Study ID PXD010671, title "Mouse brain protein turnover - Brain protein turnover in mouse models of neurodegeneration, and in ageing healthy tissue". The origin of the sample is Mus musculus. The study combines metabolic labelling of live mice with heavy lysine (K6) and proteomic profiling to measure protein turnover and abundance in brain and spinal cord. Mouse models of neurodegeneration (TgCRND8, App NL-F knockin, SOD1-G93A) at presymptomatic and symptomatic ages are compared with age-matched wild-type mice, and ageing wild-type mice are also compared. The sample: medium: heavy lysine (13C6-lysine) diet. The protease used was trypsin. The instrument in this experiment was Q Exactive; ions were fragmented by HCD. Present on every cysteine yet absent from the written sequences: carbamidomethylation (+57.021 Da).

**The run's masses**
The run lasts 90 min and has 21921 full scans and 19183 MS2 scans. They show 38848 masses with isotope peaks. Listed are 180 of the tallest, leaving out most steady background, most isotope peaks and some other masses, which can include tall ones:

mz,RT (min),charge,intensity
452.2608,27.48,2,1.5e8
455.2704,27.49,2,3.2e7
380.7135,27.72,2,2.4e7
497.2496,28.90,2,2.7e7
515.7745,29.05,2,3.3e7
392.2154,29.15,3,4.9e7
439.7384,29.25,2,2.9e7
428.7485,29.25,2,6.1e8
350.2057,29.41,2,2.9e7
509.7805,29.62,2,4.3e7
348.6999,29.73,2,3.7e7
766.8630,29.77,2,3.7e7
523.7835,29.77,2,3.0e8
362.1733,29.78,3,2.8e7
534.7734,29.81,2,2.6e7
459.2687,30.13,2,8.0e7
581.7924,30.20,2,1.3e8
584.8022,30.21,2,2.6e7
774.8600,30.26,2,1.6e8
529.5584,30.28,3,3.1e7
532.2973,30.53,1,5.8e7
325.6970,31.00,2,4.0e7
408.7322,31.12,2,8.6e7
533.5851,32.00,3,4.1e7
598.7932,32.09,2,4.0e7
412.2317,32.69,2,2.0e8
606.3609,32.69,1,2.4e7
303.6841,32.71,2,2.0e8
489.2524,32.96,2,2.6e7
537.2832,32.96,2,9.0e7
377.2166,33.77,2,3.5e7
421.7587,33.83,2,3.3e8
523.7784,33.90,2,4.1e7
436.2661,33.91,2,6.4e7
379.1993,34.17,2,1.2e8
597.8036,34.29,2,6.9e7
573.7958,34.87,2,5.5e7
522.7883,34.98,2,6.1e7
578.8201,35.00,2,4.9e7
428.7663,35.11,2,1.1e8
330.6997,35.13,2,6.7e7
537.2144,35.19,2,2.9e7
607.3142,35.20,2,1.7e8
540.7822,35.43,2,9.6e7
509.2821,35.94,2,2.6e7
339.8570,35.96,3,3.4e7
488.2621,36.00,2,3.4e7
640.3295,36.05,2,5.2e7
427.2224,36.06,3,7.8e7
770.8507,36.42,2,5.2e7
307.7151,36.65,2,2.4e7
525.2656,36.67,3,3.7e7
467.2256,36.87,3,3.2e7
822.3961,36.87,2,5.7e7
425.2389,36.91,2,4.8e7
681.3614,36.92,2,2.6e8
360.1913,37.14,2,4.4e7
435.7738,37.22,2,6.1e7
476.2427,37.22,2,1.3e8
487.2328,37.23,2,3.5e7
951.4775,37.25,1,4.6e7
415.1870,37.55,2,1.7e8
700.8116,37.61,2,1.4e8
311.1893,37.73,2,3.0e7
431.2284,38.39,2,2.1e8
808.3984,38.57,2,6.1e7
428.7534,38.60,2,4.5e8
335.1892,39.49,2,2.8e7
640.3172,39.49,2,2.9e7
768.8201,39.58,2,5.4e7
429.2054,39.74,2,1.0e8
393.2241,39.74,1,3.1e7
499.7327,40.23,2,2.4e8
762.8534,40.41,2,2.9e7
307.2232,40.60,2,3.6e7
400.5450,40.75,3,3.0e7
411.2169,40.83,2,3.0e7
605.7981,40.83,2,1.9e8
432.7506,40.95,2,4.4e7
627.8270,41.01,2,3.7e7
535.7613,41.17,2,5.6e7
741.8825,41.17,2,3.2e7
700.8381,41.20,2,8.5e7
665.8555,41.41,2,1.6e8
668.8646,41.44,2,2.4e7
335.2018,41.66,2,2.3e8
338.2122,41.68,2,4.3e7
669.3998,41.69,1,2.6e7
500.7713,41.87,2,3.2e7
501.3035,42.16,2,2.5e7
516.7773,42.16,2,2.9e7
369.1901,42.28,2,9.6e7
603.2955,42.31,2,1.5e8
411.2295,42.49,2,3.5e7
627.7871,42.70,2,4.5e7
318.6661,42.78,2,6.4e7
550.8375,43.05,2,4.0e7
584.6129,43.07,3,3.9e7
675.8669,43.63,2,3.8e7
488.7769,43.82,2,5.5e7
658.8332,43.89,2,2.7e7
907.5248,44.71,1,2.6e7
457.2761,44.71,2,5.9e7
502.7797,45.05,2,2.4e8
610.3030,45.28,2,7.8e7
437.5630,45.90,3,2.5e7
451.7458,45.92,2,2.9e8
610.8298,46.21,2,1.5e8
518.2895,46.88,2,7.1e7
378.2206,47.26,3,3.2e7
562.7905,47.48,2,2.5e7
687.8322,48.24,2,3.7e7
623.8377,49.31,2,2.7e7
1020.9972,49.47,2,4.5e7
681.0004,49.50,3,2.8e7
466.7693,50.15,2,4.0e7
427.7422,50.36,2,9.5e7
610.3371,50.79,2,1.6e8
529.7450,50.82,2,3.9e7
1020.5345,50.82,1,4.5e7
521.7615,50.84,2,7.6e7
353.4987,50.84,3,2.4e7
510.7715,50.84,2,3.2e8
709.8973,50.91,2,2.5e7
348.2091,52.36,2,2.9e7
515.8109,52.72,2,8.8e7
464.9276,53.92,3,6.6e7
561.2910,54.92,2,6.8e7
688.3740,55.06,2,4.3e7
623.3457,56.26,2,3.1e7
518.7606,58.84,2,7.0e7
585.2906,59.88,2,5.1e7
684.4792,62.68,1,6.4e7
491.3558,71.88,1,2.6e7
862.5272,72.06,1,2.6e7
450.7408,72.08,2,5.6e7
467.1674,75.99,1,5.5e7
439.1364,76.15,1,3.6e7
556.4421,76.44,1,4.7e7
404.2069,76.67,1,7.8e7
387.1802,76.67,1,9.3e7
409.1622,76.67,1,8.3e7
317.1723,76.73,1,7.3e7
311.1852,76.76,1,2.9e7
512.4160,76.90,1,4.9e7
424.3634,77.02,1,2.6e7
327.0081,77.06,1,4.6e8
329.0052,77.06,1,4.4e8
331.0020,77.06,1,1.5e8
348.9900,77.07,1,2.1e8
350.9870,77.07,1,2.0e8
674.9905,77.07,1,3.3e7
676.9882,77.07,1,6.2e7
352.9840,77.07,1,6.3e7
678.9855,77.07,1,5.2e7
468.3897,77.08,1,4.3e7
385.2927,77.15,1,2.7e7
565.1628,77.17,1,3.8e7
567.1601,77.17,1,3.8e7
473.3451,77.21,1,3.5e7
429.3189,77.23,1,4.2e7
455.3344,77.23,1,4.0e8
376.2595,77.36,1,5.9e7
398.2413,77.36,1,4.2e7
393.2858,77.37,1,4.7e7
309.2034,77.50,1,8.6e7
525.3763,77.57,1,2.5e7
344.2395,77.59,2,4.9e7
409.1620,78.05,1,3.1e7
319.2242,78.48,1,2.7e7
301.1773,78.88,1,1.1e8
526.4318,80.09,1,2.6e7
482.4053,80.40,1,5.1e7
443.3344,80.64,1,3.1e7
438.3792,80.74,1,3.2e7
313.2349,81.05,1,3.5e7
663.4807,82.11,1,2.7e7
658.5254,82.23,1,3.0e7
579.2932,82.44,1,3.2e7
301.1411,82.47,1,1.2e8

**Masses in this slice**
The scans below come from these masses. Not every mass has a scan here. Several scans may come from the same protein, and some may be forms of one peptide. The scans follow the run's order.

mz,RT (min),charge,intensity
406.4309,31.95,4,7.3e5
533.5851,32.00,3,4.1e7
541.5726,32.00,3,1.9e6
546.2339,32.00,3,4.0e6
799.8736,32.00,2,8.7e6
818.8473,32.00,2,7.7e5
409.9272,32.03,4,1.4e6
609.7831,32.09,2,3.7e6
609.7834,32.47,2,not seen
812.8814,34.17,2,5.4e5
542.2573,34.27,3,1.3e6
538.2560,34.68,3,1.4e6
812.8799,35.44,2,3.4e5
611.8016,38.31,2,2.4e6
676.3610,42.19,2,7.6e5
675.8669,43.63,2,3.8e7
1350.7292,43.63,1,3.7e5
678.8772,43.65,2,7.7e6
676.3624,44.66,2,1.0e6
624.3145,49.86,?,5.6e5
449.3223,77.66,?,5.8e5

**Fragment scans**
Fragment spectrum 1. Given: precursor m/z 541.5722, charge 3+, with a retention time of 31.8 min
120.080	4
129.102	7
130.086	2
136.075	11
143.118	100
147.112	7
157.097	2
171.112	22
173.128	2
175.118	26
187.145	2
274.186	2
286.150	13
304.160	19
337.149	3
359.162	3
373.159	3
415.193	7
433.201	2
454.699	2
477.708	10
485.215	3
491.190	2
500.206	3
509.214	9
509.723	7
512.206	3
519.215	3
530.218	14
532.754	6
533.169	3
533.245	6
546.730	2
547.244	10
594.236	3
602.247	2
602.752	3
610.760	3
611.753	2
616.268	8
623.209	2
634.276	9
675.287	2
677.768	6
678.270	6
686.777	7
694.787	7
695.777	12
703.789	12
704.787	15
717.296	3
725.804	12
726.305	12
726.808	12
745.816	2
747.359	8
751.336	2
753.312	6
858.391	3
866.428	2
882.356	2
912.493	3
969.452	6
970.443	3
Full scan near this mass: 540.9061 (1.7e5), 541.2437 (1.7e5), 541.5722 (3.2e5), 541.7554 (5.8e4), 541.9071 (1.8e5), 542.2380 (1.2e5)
Peak annotations: 143.12 = a2, 171.11 = b2, 175.12 = y1, 286.15 = y2-H2O, 304.16 = y2, 415.19 = y3-H2O, 433.20 = y3, 519.22 = y8++, 530.22 = y4-NH3, 547.24 = y4, 602.75 = y10-H2O++, 611.75 = y10++, 616.27 = y5-H2O, 634.28 = y5, 747.36 = y6, 882.36 = y7-H2O
Candidate: AVTEQGHELSNEER + an aluminium ion in place of three protons (+23.958 Da) (site open) (prob. 0.90)

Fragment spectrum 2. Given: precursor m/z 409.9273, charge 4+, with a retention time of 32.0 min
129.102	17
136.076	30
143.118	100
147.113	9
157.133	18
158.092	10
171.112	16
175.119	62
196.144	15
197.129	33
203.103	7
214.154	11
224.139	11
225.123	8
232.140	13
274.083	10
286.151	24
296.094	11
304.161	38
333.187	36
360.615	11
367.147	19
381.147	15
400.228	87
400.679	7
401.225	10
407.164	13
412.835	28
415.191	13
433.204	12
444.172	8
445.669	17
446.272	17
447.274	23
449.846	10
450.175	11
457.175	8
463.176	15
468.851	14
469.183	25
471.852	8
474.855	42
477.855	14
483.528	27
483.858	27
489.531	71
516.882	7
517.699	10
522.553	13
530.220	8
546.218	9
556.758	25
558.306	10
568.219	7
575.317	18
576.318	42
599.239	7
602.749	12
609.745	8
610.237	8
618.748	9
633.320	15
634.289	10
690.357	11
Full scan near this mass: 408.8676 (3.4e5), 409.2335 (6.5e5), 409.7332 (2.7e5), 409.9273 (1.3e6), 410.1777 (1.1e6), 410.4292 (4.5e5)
Relative to scan 1, this peptide measures about 13.99 Da heavier. Shared peaks include that scan's b2, y1, y2 and y3. Shifted by that mass, divided by the ion's charge: scan 1's y10++ to 618.75.
Peak annotations: 143.12 = a2, 158.09 = y1-NH3, 171.11 = b2, 175.12 = y1, 286.15 = y2-H2O, 304.16 = y2, 412.84 = y10+++, 415.19 = y3-H2O, 433.20 = y3, 445.67 = b8++, 489.53 = y12+++, 517.70 = y8-NH3++, 522.55 = y13+++, 530.22 = y4-NH3, 602.75 = b11++, 609.75 = y10-H2O++, 610.24 = y10-NH3++, 618.75 = y10++
Candidate: AVTEQGHELSNEER and a calcium ion in place of two protons (+37.947 Da), position not fixed by the fragments (prob. 0.90)

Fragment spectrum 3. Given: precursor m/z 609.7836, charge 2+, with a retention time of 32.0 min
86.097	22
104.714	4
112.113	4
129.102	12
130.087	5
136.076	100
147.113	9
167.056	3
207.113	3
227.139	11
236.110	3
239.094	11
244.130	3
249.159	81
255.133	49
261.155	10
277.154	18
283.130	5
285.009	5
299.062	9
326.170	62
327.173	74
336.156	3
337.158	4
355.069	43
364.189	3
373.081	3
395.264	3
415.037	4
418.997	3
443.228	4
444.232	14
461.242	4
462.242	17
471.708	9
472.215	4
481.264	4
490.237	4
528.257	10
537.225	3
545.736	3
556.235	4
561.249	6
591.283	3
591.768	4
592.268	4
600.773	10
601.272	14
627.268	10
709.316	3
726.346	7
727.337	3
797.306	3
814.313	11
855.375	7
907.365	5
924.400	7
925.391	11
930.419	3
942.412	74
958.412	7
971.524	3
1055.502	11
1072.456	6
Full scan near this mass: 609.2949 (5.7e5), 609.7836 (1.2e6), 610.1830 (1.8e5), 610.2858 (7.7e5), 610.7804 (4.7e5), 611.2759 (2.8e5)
Peak annotations: 86.10 = L/I immonium, 129.10 = y1-H2O, 130.09 = y1-NH3, 136.08 = Y immonium, 147.11 = y1, 244.13 = y2-NH3, 249.16 = a2, 261.16 = y2, 277.15 = b2, 364.19 = b3, 471.71 = y9++, 528.26 = y10++, 556.24 = y5, 600.77 = prec-H2O++, 601.27 = prec-NH3++, 627.27 = y6, 709.32 = y7-NH3, 726.35 = y7, 855.38 = y8, 924.40 = y9-H2O, 925.39 = y9-NH3, 930.42 = a9, 942.41 = y9, 958.41 = b9, 1055.50 = y10, 1072.46 = b10
Candidate: YLSEVASGENK with a sodium ion in place of a proton (+21.982 Da) (unlocalised) (prob. 0.90)

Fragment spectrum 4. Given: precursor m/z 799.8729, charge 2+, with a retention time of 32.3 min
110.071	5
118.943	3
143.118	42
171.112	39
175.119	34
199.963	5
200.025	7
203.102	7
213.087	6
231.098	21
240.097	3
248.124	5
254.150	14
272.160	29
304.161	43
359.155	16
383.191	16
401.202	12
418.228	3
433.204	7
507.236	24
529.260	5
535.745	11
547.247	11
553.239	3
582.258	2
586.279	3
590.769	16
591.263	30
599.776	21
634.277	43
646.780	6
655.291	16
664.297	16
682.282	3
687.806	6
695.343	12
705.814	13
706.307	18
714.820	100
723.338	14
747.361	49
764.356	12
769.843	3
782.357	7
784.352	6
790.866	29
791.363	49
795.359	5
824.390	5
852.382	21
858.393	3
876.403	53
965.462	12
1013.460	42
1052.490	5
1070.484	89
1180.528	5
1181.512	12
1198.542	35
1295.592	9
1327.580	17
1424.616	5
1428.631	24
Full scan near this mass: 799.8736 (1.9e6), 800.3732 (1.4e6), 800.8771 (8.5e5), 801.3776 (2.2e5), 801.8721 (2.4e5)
Against scan 1, the neutral mass is about 23.96 Da lighter. Recurring here: that scan's b2, y1, y2, y3, y4, y5 and y6. Moved by the same mass, divided by the ion's charge: scan 1's y8++ to 507.24, y10++ to 599.78.
Peak annotations: 110.07 = H immonium, 143.12 = a2, 171.11 = b2, 175.12 = y1, 203.10 = int. TE-CO, 213.09 = int. TE-H2O, 231.10 = int. TE, 254.15 = b3-H2O, 272.16 = b3, 304.16 = y2, 359.16 = int. TEQ, 383.19 = b4-H2O, 401.20 = b4, 433.20 = y3, 507.24 = y8++, 529.26 = b5, 535.75 = y9++, 547.25 = y4, 586.28 = b6, 590.77 = y10-H2O++, 591.26 = y10-NH3++, 599.78 = y10++, 634.28 = y5, 655.29 = y11-H2O++, 664.30 = y11++, 695.34 = a7, 705.81 = y12-H2O++, 706.31 = b7-NH3, 714.82 = y12++, 723.34 = b7, 747.36 = y6, 764.36 = y13++, 790.87 = prec-H2O++, 791.36 = prec-NH3++, 824.39 = a8, 852.38 = b8, 858.39 = y7-H2O, 876.40 = y7, 965.46 = b9, 1013.46 = y8, 1052.49 = b10, 1070.48 = y9, 1180.53 = y10-H2O, 1181.51 = y10-NH3, 1198.54 = y10, 1295.59 = b12, 1327.58 = y11, 1424.62 = b13, 1428.63 = y12
Candidate: AVTEQGHELSNEER (prob. 0.99)

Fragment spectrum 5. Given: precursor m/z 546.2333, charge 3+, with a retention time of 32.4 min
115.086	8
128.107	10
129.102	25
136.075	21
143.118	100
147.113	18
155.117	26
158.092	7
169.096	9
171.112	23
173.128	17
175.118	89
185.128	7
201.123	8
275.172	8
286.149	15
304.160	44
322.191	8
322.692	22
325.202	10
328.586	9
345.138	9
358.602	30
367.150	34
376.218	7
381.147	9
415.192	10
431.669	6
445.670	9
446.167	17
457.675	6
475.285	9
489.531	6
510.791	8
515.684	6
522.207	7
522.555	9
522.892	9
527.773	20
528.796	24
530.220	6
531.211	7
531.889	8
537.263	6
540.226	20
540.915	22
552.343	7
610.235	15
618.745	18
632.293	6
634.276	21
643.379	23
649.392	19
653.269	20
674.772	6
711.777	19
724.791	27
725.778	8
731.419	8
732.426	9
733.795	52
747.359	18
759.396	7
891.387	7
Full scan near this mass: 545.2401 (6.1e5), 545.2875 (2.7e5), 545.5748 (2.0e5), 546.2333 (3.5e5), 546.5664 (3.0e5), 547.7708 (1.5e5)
Same neutral mass as scan 2, in a different charge state and at about the same time. The peaks in common include scan 2's b2, b8++, y1, y2, y10++, y12+++ and y13+++.
Peak annotations: 143.12 = a2, 158.09 = y1-NH3, 171.11 = b2, 173.13 = int. VT-CO, 175.12 = y1, 201.12 = int. VT, 286.15 = y2-H2O, 304.16 = y2, 415.19 = y3-H2O, 445.67 = b8++, 457.68 = y7++, 489.53 = y12+++, 522.56 = y13+++, 522.89 = y13+++ iso1, 530.22 = y4-NH3, 540.23 = prec-H2O+++, 610.24 = y10-NH3++, 618.75 = y10++, 634.28 = y5, 724.79 = y12-H2O++, 733.80 = y12++, 747.36 = y6
Candidate: AVTEQGHELSNEER + a calcium ion in place of two protons (+37.947 Da) (site open) (prob. 0.90)

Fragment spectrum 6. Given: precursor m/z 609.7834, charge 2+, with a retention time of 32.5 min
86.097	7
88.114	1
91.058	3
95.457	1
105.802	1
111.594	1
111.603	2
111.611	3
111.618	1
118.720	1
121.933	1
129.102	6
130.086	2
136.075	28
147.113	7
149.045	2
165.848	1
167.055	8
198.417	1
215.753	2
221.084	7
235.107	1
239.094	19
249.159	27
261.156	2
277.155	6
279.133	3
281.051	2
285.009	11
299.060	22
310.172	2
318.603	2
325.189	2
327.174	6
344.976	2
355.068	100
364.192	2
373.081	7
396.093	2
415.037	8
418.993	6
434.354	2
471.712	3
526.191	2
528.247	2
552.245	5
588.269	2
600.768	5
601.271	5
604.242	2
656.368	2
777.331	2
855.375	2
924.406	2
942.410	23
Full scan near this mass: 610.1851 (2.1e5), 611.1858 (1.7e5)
The same precursor as scan 3. A modification may sit on another residue here, which would move the fragments between the two sites. Recurring here: that scan's b2, b3, y1, y2, y8, y9, y9++ and y10++.
Peak annotations: 86.10 = L/I immonium, 129.10 = y1-H2O, 130.09 = y1-NH3, 136.08 = Y immonium, 147.11 = y1, 249.16 = a2, 261.16 = y2, 277.16 = b2, 364.19 = b3, 471.71 = y9++, 528.25 = y10++, 588.27 = y6-NH3, 600.77 = prec-H2O++, 601.27 = prec-NH3++, 855.38 = y8, 924.41 = y9-H2O, 942.41 = y9
Candidate: YLSEVASGENK with a sodium ion in place of a proton (+21.982 Da); the site is not settled (prob. 0.90)

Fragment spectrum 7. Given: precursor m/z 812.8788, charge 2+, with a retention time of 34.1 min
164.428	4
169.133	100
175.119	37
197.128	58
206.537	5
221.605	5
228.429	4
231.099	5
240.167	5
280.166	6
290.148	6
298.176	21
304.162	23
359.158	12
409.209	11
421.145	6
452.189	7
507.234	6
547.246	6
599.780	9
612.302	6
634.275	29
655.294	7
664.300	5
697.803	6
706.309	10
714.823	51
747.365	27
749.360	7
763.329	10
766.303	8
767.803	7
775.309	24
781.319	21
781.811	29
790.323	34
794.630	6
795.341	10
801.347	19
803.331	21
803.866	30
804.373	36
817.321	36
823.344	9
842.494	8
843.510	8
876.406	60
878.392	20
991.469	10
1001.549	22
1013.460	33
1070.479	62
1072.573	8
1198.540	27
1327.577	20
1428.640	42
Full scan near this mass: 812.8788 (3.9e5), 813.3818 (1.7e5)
Against scan 4, the neutral mass is about 26.01 Da heavier. Shared peaks include that scan's y8++, y9, y10, y10++, y11, y11++, y12 and y12++. Moved by the same mass: scan 4's b2 to 197.13, b3 to 298.18, b6 to 612.30, b7 to 749.36, b8 to 878.39.
Peak annotations: 169.13 = a2, 175.12 = y1, 197.13 = b2, 231.10 = int. TE, 280.17 = b3-H2O, 298.18 = b3, 304.16 = y2, 359.16 = int. TEQ, 409.21 = b4-H2O, 452.19 = int. EQGH, 507.23 = y8++, 547.25 = y4, 599.78 = y10++, 612.30 = b6, 634.28 = y5, 655.29 = y11-H2O++, 664.30 = y11++, 706.31 = y12-NH3++, 714.82 = y12++, 747.37 = y6, 749.36 = b7, 803.87 = prec-H2O++, 804.37 = prec-NH3++, 876.41 = y7, 878.39 = b8, 991.47 = b9, 1013.46 = y8, 1070.48 = y9, 1198.54 = y10, 1327.58 = y11, 1428.64 = y12
Candidate: (+26.02)-AVTEQGHELSNEER (prob. 0.80)

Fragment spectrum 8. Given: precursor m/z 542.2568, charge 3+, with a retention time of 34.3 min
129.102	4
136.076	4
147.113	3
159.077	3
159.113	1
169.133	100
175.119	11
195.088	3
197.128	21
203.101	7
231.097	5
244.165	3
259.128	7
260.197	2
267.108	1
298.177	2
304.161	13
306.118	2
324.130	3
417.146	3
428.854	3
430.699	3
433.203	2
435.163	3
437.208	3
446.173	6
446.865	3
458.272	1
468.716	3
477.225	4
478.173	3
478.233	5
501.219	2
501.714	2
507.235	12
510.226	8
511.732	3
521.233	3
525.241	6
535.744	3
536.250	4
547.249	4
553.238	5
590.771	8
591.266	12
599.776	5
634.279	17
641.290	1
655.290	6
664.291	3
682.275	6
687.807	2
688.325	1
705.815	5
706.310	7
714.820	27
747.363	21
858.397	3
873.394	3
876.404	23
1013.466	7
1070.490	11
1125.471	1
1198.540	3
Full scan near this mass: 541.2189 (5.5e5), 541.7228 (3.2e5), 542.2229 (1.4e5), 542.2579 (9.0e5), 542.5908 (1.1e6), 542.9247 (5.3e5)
Compared with scan 4, this peptide measures about 26.02 Da heavier. Recurring here: that scan's y8, y8++, y9, y9++, y10, y10++, y11++ and y12++. Moved by the same mass: that scan's b2 to 197.13, b3 to 298.18.
Peak annotations: 169.13 = a2, 175.12 = y1, 195.09 = int. GH, 197.13 = b2, 203.10 = int. TE-CO, 231.10 = int. TE, 267.11 = int. HE, 298.18 = b3, 304.16 = y2, 306.12 = int. GHE-H2O, 324.13 = int. GHE, 430.70 = b8-H2O++, 433.20 = y3, 507.24 = y8++, 535.74 = y9++, 536.25 = prec-H2O+++, 547.25 = y4, 590.77 = y10-H2O++, 591.27 = y10-NH3++, 599.78 = y10++, 634.28 = y5, 655.29 = y11-H2O++, 664.29 = y11++, 705.82 = y12-H2O++, 706.31 = y12-NH3++, 714.82 = y12++, 747.36 = y6, 858.40 = y7-H2O, 876.40 = y7, 1013.47 = y8, 1070.49 = y9, 1198.54 = y10
Candidate: (+26.02)-AVTEQGHELSNEER (prob. 0.80)

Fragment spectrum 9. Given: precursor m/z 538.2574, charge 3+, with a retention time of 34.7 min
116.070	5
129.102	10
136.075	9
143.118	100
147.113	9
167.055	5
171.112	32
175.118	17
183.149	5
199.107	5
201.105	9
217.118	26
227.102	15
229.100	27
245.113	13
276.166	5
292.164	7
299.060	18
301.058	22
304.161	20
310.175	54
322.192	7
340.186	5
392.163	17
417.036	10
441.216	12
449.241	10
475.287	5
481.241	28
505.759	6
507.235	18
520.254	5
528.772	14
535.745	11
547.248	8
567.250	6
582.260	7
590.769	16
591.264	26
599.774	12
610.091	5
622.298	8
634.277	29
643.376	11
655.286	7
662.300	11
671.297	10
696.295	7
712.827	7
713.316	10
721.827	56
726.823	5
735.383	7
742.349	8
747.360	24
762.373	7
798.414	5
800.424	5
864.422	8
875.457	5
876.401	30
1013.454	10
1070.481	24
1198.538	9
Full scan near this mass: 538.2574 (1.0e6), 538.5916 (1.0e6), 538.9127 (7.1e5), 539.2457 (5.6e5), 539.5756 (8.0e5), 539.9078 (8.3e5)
Relative to scan 4, the neutral mass is about 14.02 Da heavier. Recurring here: that scan's y6, y7, y8, y8++, y9, y9++, y10 and y10++. Moved by the same mass, divided by the ion's charge: that scan's y11++ to 671.30, y12++ to 721.83.
Peak annotations: 143.12 = a2, 171.11 = b2, 175.12 = y1, 217.12 = int. TE(+14.02)-CO, 227.10 = int. TE(+14.02)-H2O, 245.11 = int. TE(+14.02), 304.16 = y2, 481.24 = b9-H2O++, 507.24 = y8++, 535.75 = y9++, 547.25 = y4, 590.77 = y10-H2O++, 591.26 = y10-NH3++, 599.77 = y10++, 634.28 = y5, 662.30 = y11-H2O++, 671.30 = y11++, 712.83 = y12-H2O++, 713.32 = y12-NH3++, 721.83 = y12++, 747.36 = y6, 876.40 = y7, 1013.45 = y8, 1070.48 = y9, 1198.54 = y10
Candidate: AVTE(+14.02)QGHELSNEER (prob. 0.90)

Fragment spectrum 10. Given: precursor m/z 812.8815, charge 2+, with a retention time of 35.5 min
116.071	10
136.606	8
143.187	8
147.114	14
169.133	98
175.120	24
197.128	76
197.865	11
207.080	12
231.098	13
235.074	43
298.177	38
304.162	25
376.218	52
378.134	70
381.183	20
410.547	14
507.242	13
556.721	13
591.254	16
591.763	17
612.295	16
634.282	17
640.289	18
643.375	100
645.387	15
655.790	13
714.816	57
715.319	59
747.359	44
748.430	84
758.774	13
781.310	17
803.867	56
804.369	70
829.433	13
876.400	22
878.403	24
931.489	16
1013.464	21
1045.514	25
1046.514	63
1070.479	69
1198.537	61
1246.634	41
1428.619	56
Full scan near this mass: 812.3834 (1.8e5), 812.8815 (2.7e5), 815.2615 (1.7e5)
Relative to scan 4, the neutral mass is about 26.02 Da heavier. The peaks in common include scan 4's y6, y7, y8, y8++, y9, y10, y12 and y12++. Moved by the same mass: that scan's b2 to 197.13, b3 to 298.18, b6 to 612.30, b8 to 878.40.
Peak annotations: 169.13 = a2, 175.12 = y1, 197.13 = b2, 231.10 = int. TE, 298.18 = b3, 304.16 = y2, 507.24 = y8++, 591.25 = y10-NH3++, 612.30 = b6, 634.28 = y5, 655.79 = y11-NH3++, 714.82 = y12++, 715.32 = y12++ iso1, 747.36 = y6, 803.87 = prec-H2O++, 804.37 = prec-NH3++, 876.40 = y7, 878.40 = b8, 1013.46 = y8, 1070.48 = y9, 1198.54 = y10, 1428.62 = y12
Candidate: (+26.02)-AVTEQGHELSNEER (prob. 0.75)

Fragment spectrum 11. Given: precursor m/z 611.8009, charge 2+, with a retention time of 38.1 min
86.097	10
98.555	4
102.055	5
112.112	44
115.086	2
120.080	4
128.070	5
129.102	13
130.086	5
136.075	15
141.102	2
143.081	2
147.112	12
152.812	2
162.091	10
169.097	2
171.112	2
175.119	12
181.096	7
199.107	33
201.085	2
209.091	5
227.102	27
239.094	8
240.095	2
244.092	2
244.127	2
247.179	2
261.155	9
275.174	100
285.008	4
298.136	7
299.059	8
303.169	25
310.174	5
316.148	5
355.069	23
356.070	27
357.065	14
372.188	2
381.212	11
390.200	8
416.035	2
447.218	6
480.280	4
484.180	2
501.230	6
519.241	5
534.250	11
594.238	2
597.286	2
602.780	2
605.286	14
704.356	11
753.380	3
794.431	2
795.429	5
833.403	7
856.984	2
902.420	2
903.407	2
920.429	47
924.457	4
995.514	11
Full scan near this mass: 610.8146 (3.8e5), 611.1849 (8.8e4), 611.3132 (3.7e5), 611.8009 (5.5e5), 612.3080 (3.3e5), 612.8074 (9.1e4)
Peak annotations: 86.10 = L/I immonium, 102.06 = E immonium, 129.10 = y1-H2O, 130.09 = y1-NH3, 136.08 = Y immonium, 147.11 = y1, 162.09 = a1, 171.11 = int. VA, 244.09 = int. EN, 244.13 = y2-NH3, 261.16 = y2, 275.17 = a2, 298.14 = int. SEV-H2O, 303.17 = b2, 316.15 = int. SEV, 372.19 = b3-H2O, 390.20 = b3, 447.22 = y4, 501.23 = b4-H2O, 519.24 = b4, 534.25 = y5, 605.29 = y6, 704.36 = y7, 833.40 = b8, 902.42 = y9-H2O, 903.41 = y9-NH3, 920.43 = y9
Candidate: (+26.02)-YLSEVASGENK (prob. 0.80)

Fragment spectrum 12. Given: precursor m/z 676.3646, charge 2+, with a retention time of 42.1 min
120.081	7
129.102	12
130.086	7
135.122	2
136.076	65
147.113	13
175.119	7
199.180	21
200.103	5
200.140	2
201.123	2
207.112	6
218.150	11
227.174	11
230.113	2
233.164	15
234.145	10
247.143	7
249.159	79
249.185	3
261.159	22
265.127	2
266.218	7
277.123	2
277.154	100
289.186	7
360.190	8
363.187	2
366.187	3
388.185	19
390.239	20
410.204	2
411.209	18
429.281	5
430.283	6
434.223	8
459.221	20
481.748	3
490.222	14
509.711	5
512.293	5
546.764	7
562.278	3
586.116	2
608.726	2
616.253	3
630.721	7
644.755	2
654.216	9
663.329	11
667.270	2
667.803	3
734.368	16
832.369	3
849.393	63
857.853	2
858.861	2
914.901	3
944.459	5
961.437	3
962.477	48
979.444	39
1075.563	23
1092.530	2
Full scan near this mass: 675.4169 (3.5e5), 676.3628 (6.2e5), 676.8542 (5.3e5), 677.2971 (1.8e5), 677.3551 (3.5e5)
Peak annotations: 129.10 = y1-H2O, 130.09 = y1-NH3, 136.08 = Y immonium, 147.11 = y1, 199.18 = int. LI-CO, 200.10 = int. QA, 227.17 = int. LI, 230.11 = int. TQ, 234.15 = y2, 249.16 = a2, 277.15 = b2, 363.19 = y3, 390.24 = b3, 434.22 = y4, 562.28 = y5, 663.33 = y6, 734.37 = y7, 832.37 = y8-NH3, 849.39 = y8, 944.46 = y9-H2O, 962.48 = y9, 1075.56 = y10
Candidate: YLILN(+0.98)ATQAESK (prob. 0.99)

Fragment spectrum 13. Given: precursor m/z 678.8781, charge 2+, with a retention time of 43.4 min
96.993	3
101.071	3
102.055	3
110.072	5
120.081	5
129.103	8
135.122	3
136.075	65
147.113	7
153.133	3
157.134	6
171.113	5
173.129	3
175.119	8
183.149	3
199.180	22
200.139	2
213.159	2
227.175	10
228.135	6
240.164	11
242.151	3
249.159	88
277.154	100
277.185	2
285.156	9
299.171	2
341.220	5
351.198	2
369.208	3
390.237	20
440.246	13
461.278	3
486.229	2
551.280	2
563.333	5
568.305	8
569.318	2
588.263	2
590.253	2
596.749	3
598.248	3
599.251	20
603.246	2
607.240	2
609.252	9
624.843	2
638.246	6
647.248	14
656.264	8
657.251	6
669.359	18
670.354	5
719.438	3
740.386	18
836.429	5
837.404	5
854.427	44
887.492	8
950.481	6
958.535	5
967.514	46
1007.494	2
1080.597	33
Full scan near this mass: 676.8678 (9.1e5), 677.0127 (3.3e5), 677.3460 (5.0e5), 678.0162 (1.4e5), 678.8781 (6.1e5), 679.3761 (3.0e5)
Against scan 12, this peptide measures about 5.03 Da heavier. The peaks in common include scan 12's b2 and b3. Moved by the same mass: scan 12's y8 to 854.43, y9 to 967.51, y10 to 1080.60.
Peak annotations: 101.07 = Q immonium, 102.06 = E immonium, 135.12 = y1-H2O, 136.08 = Y immonium, 153.13 = y1, 199.18 = int. LI-CO, 200.14 = int. LN-CO, 227.18 = int. LI, 228.14 = int. LN, 240.16 = y2, 249.16 = a2, 277.15 = b2, 299.17 = int. LNA, 341.22 = int. ILN, 351.20 = y3-H2O, 369.21 = y3, 390.24 = b3, 440.25 = y4, 551.28 = y5-NH3, 568.31 = y5, 669.36 = y6, 670.35 = prec-NH3++, 740.39 = y7, 836.43 = y8-H2O, 837.40 = y8-NH3, 854.43 = y8, 950.48 = y9-NH3, 967.51 = y9, 1080.60 = y10
Candidate: YLILNATQAESK(+6.02) (prob. 0.99)

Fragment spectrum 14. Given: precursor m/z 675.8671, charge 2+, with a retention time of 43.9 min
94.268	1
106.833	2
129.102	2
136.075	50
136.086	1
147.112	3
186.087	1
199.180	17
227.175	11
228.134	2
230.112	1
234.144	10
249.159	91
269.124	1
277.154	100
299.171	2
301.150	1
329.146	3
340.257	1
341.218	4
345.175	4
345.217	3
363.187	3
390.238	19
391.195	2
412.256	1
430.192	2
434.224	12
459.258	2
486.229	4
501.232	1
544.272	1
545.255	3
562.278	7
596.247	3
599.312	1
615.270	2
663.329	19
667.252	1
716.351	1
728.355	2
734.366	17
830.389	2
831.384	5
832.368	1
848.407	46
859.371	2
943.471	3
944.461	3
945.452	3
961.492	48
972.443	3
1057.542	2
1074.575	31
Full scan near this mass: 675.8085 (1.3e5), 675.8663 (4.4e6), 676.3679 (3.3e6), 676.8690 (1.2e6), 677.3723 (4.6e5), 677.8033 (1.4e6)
Relative to scan 12, this peptide measures about 0.99 Da lighter. Shared peaks include scan 12's b3, y1, y2, y3, y4, y5, y6 and y7. Moved by the same mass: that scan's y8 to 848.41, y9 to 961.49, y10 to 1074.58.
Peak annotations: 129.10 = y1-H2O, 136.08 = Y immonium, 147.11 = y1, 186.09 = int. NA, 199.18 = int. LI-CO, 227.18 = int. LI, 228.13 = int. LN, 230.11 = int. TQ, 234.14 = y2, 249.16 = a2, 277.15 = b2, 299.17 = int. LNA, 301.15 = int. ATQ, 329.15 = int. QAE, 340.26 = int. LIL, 341.22 = int. ILN, 345.18 = y3-H2O, 363.19 = y3, 390.24 = b3, 412.26 = int. ILNA, 430.19 = int. TQAE, 434.22 = y4, 544.27 = y5-H2O, 545.26 = y5-NH3, 562.28 = y5, 663.33 = y6, 716.35 = y7-H2O, 734.37 = y7, 831.38 = y8-NH3, 848.41 = y8, 944.46 = y9-NH3, 961.49 = y9, 1057.54 = y10-NH3, 1074.58 = y10
Candidate: YLILNATQAESK (prob. 0.99)

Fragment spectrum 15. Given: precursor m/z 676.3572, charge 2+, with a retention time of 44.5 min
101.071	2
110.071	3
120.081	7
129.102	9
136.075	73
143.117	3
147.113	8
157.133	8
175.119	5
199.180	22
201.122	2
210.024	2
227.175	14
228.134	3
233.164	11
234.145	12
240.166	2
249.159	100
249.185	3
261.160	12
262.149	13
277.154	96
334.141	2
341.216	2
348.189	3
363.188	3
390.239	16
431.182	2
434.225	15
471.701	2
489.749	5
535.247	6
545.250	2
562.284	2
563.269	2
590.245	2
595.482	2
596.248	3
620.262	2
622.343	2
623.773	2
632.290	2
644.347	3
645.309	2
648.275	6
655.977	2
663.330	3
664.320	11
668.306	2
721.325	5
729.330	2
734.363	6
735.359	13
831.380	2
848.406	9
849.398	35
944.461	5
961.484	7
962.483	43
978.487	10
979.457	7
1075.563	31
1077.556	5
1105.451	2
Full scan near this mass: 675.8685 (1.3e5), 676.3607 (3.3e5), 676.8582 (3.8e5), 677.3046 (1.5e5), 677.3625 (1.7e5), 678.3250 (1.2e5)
Same precursor as scan 12, but 2 min later. The peaks in common include scan 12's y3, y4, y5, y6, y7, y8, y9 and y10.
Peak annotations: 101.07 = Q immonium, 129.10 = y1-H2O, 136.08 = Y immonium, 147.11 = y1, 199.18 = int. LI-CO, 227.18 = int. LI, 234.15 = y2, 249.16 = a2, 277.15 = b2, 363.19 = y3, 390.24 = b3, 434.23 = y4, 545.25 = y5-NH3, 562.28 = y5, 663.33 = y6, 734.36 = y7, 831.38 = y8-H2O, 849.40 = y8, 944.46 = y9-H2O, 962.48 = y9, 1075.56 = y10
Candidate: YLILN(+0.98)ATQAESK (prob. 0.85); alternatively YLILNATQ(+0.98)AESK (prob. 0.10)
Too few site-determining ions to place the modification firmly.

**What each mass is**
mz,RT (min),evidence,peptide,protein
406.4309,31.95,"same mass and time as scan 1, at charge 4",AVTEQGHELSNEER + an aluminium ion in place of three protons (+23.958 Da) (site open),Ywhab
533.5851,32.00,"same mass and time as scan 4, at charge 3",AVTEQGHELSNEER,Ywhab
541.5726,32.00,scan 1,"AVTEQGHELSNEER plus an aluminium ion in place of three protons (+23.958 Da), site not determined",Ywhab
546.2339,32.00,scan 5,AVTEQGHELSNEER + a calcium ion in place of two protons (+37.947 Da) (site open),Ywhab
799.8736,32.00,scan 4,AVTEQGHELSNEER,Ywhab
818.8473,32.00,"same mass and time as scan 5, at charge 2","AVTEQGHELSNEER plus a calcium ion in place of two protons (+37.947 Da), site not determined",Ywhab
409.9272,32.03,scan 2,"AVTEQGHELSNEER plus a calcium ion in place of two protons (+37.947 Da), site not determined",Ywhab
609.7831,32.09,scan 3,"YLSEVASGENK plus a sodium ion in place of a proton (+21.982 Da), site not determined",Ywhab
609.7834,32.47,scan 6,YLSEVASGENK with a sodium ion in place of a proton (+21.982 Da) (unlocalised),Ywhab
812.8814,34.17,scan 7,(+26.02)-AVTEQGHELSNEER (uncertain),"Ywhab, if the peptide is right"
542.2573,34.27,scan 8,(+26.02)-AVTEQGHELSNEER (uncertain),"Ywhab, if the peptide is right"
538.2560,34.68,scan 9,AVTE(+14.02)QGHELSNEER,Ywhab
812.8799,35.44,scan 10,(+26.02)-AVTEQGHELSNEER (uncertain),"Ywhab, if the peptide is right"
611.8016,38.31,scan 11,(+26.02)-YLSEVASGENK (uncertain),"Ywhab, if the peptide is right"
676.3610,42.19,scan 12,YLILN(+0.98)ATQAESK,Ywhab
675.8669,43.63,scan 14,YLILNATQAESK,Ywhab
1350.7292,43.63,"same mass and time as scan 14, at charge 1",YLILNATQAESK,Ywhab
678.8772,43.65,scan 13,YLILNATQAESK(+6.02),Ywhab
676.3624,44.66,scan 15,YLILN(+0.98)ATQAESK (site uncertain),Ywhab
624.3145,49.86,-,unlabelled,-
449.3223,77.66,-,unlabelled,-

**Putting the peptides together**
- Scans 1, 2, 3, 4, 5, 6, 9, 12, 13, 14 and 15: 3 peptides of 14-3-3 protein beta/alpha (Ywhab, Q9CQV8). These scans cover residues 30-43, 106-117 and 130-140 of its 246 residues. Scans 7, 8, 10 and 11 may belong here too.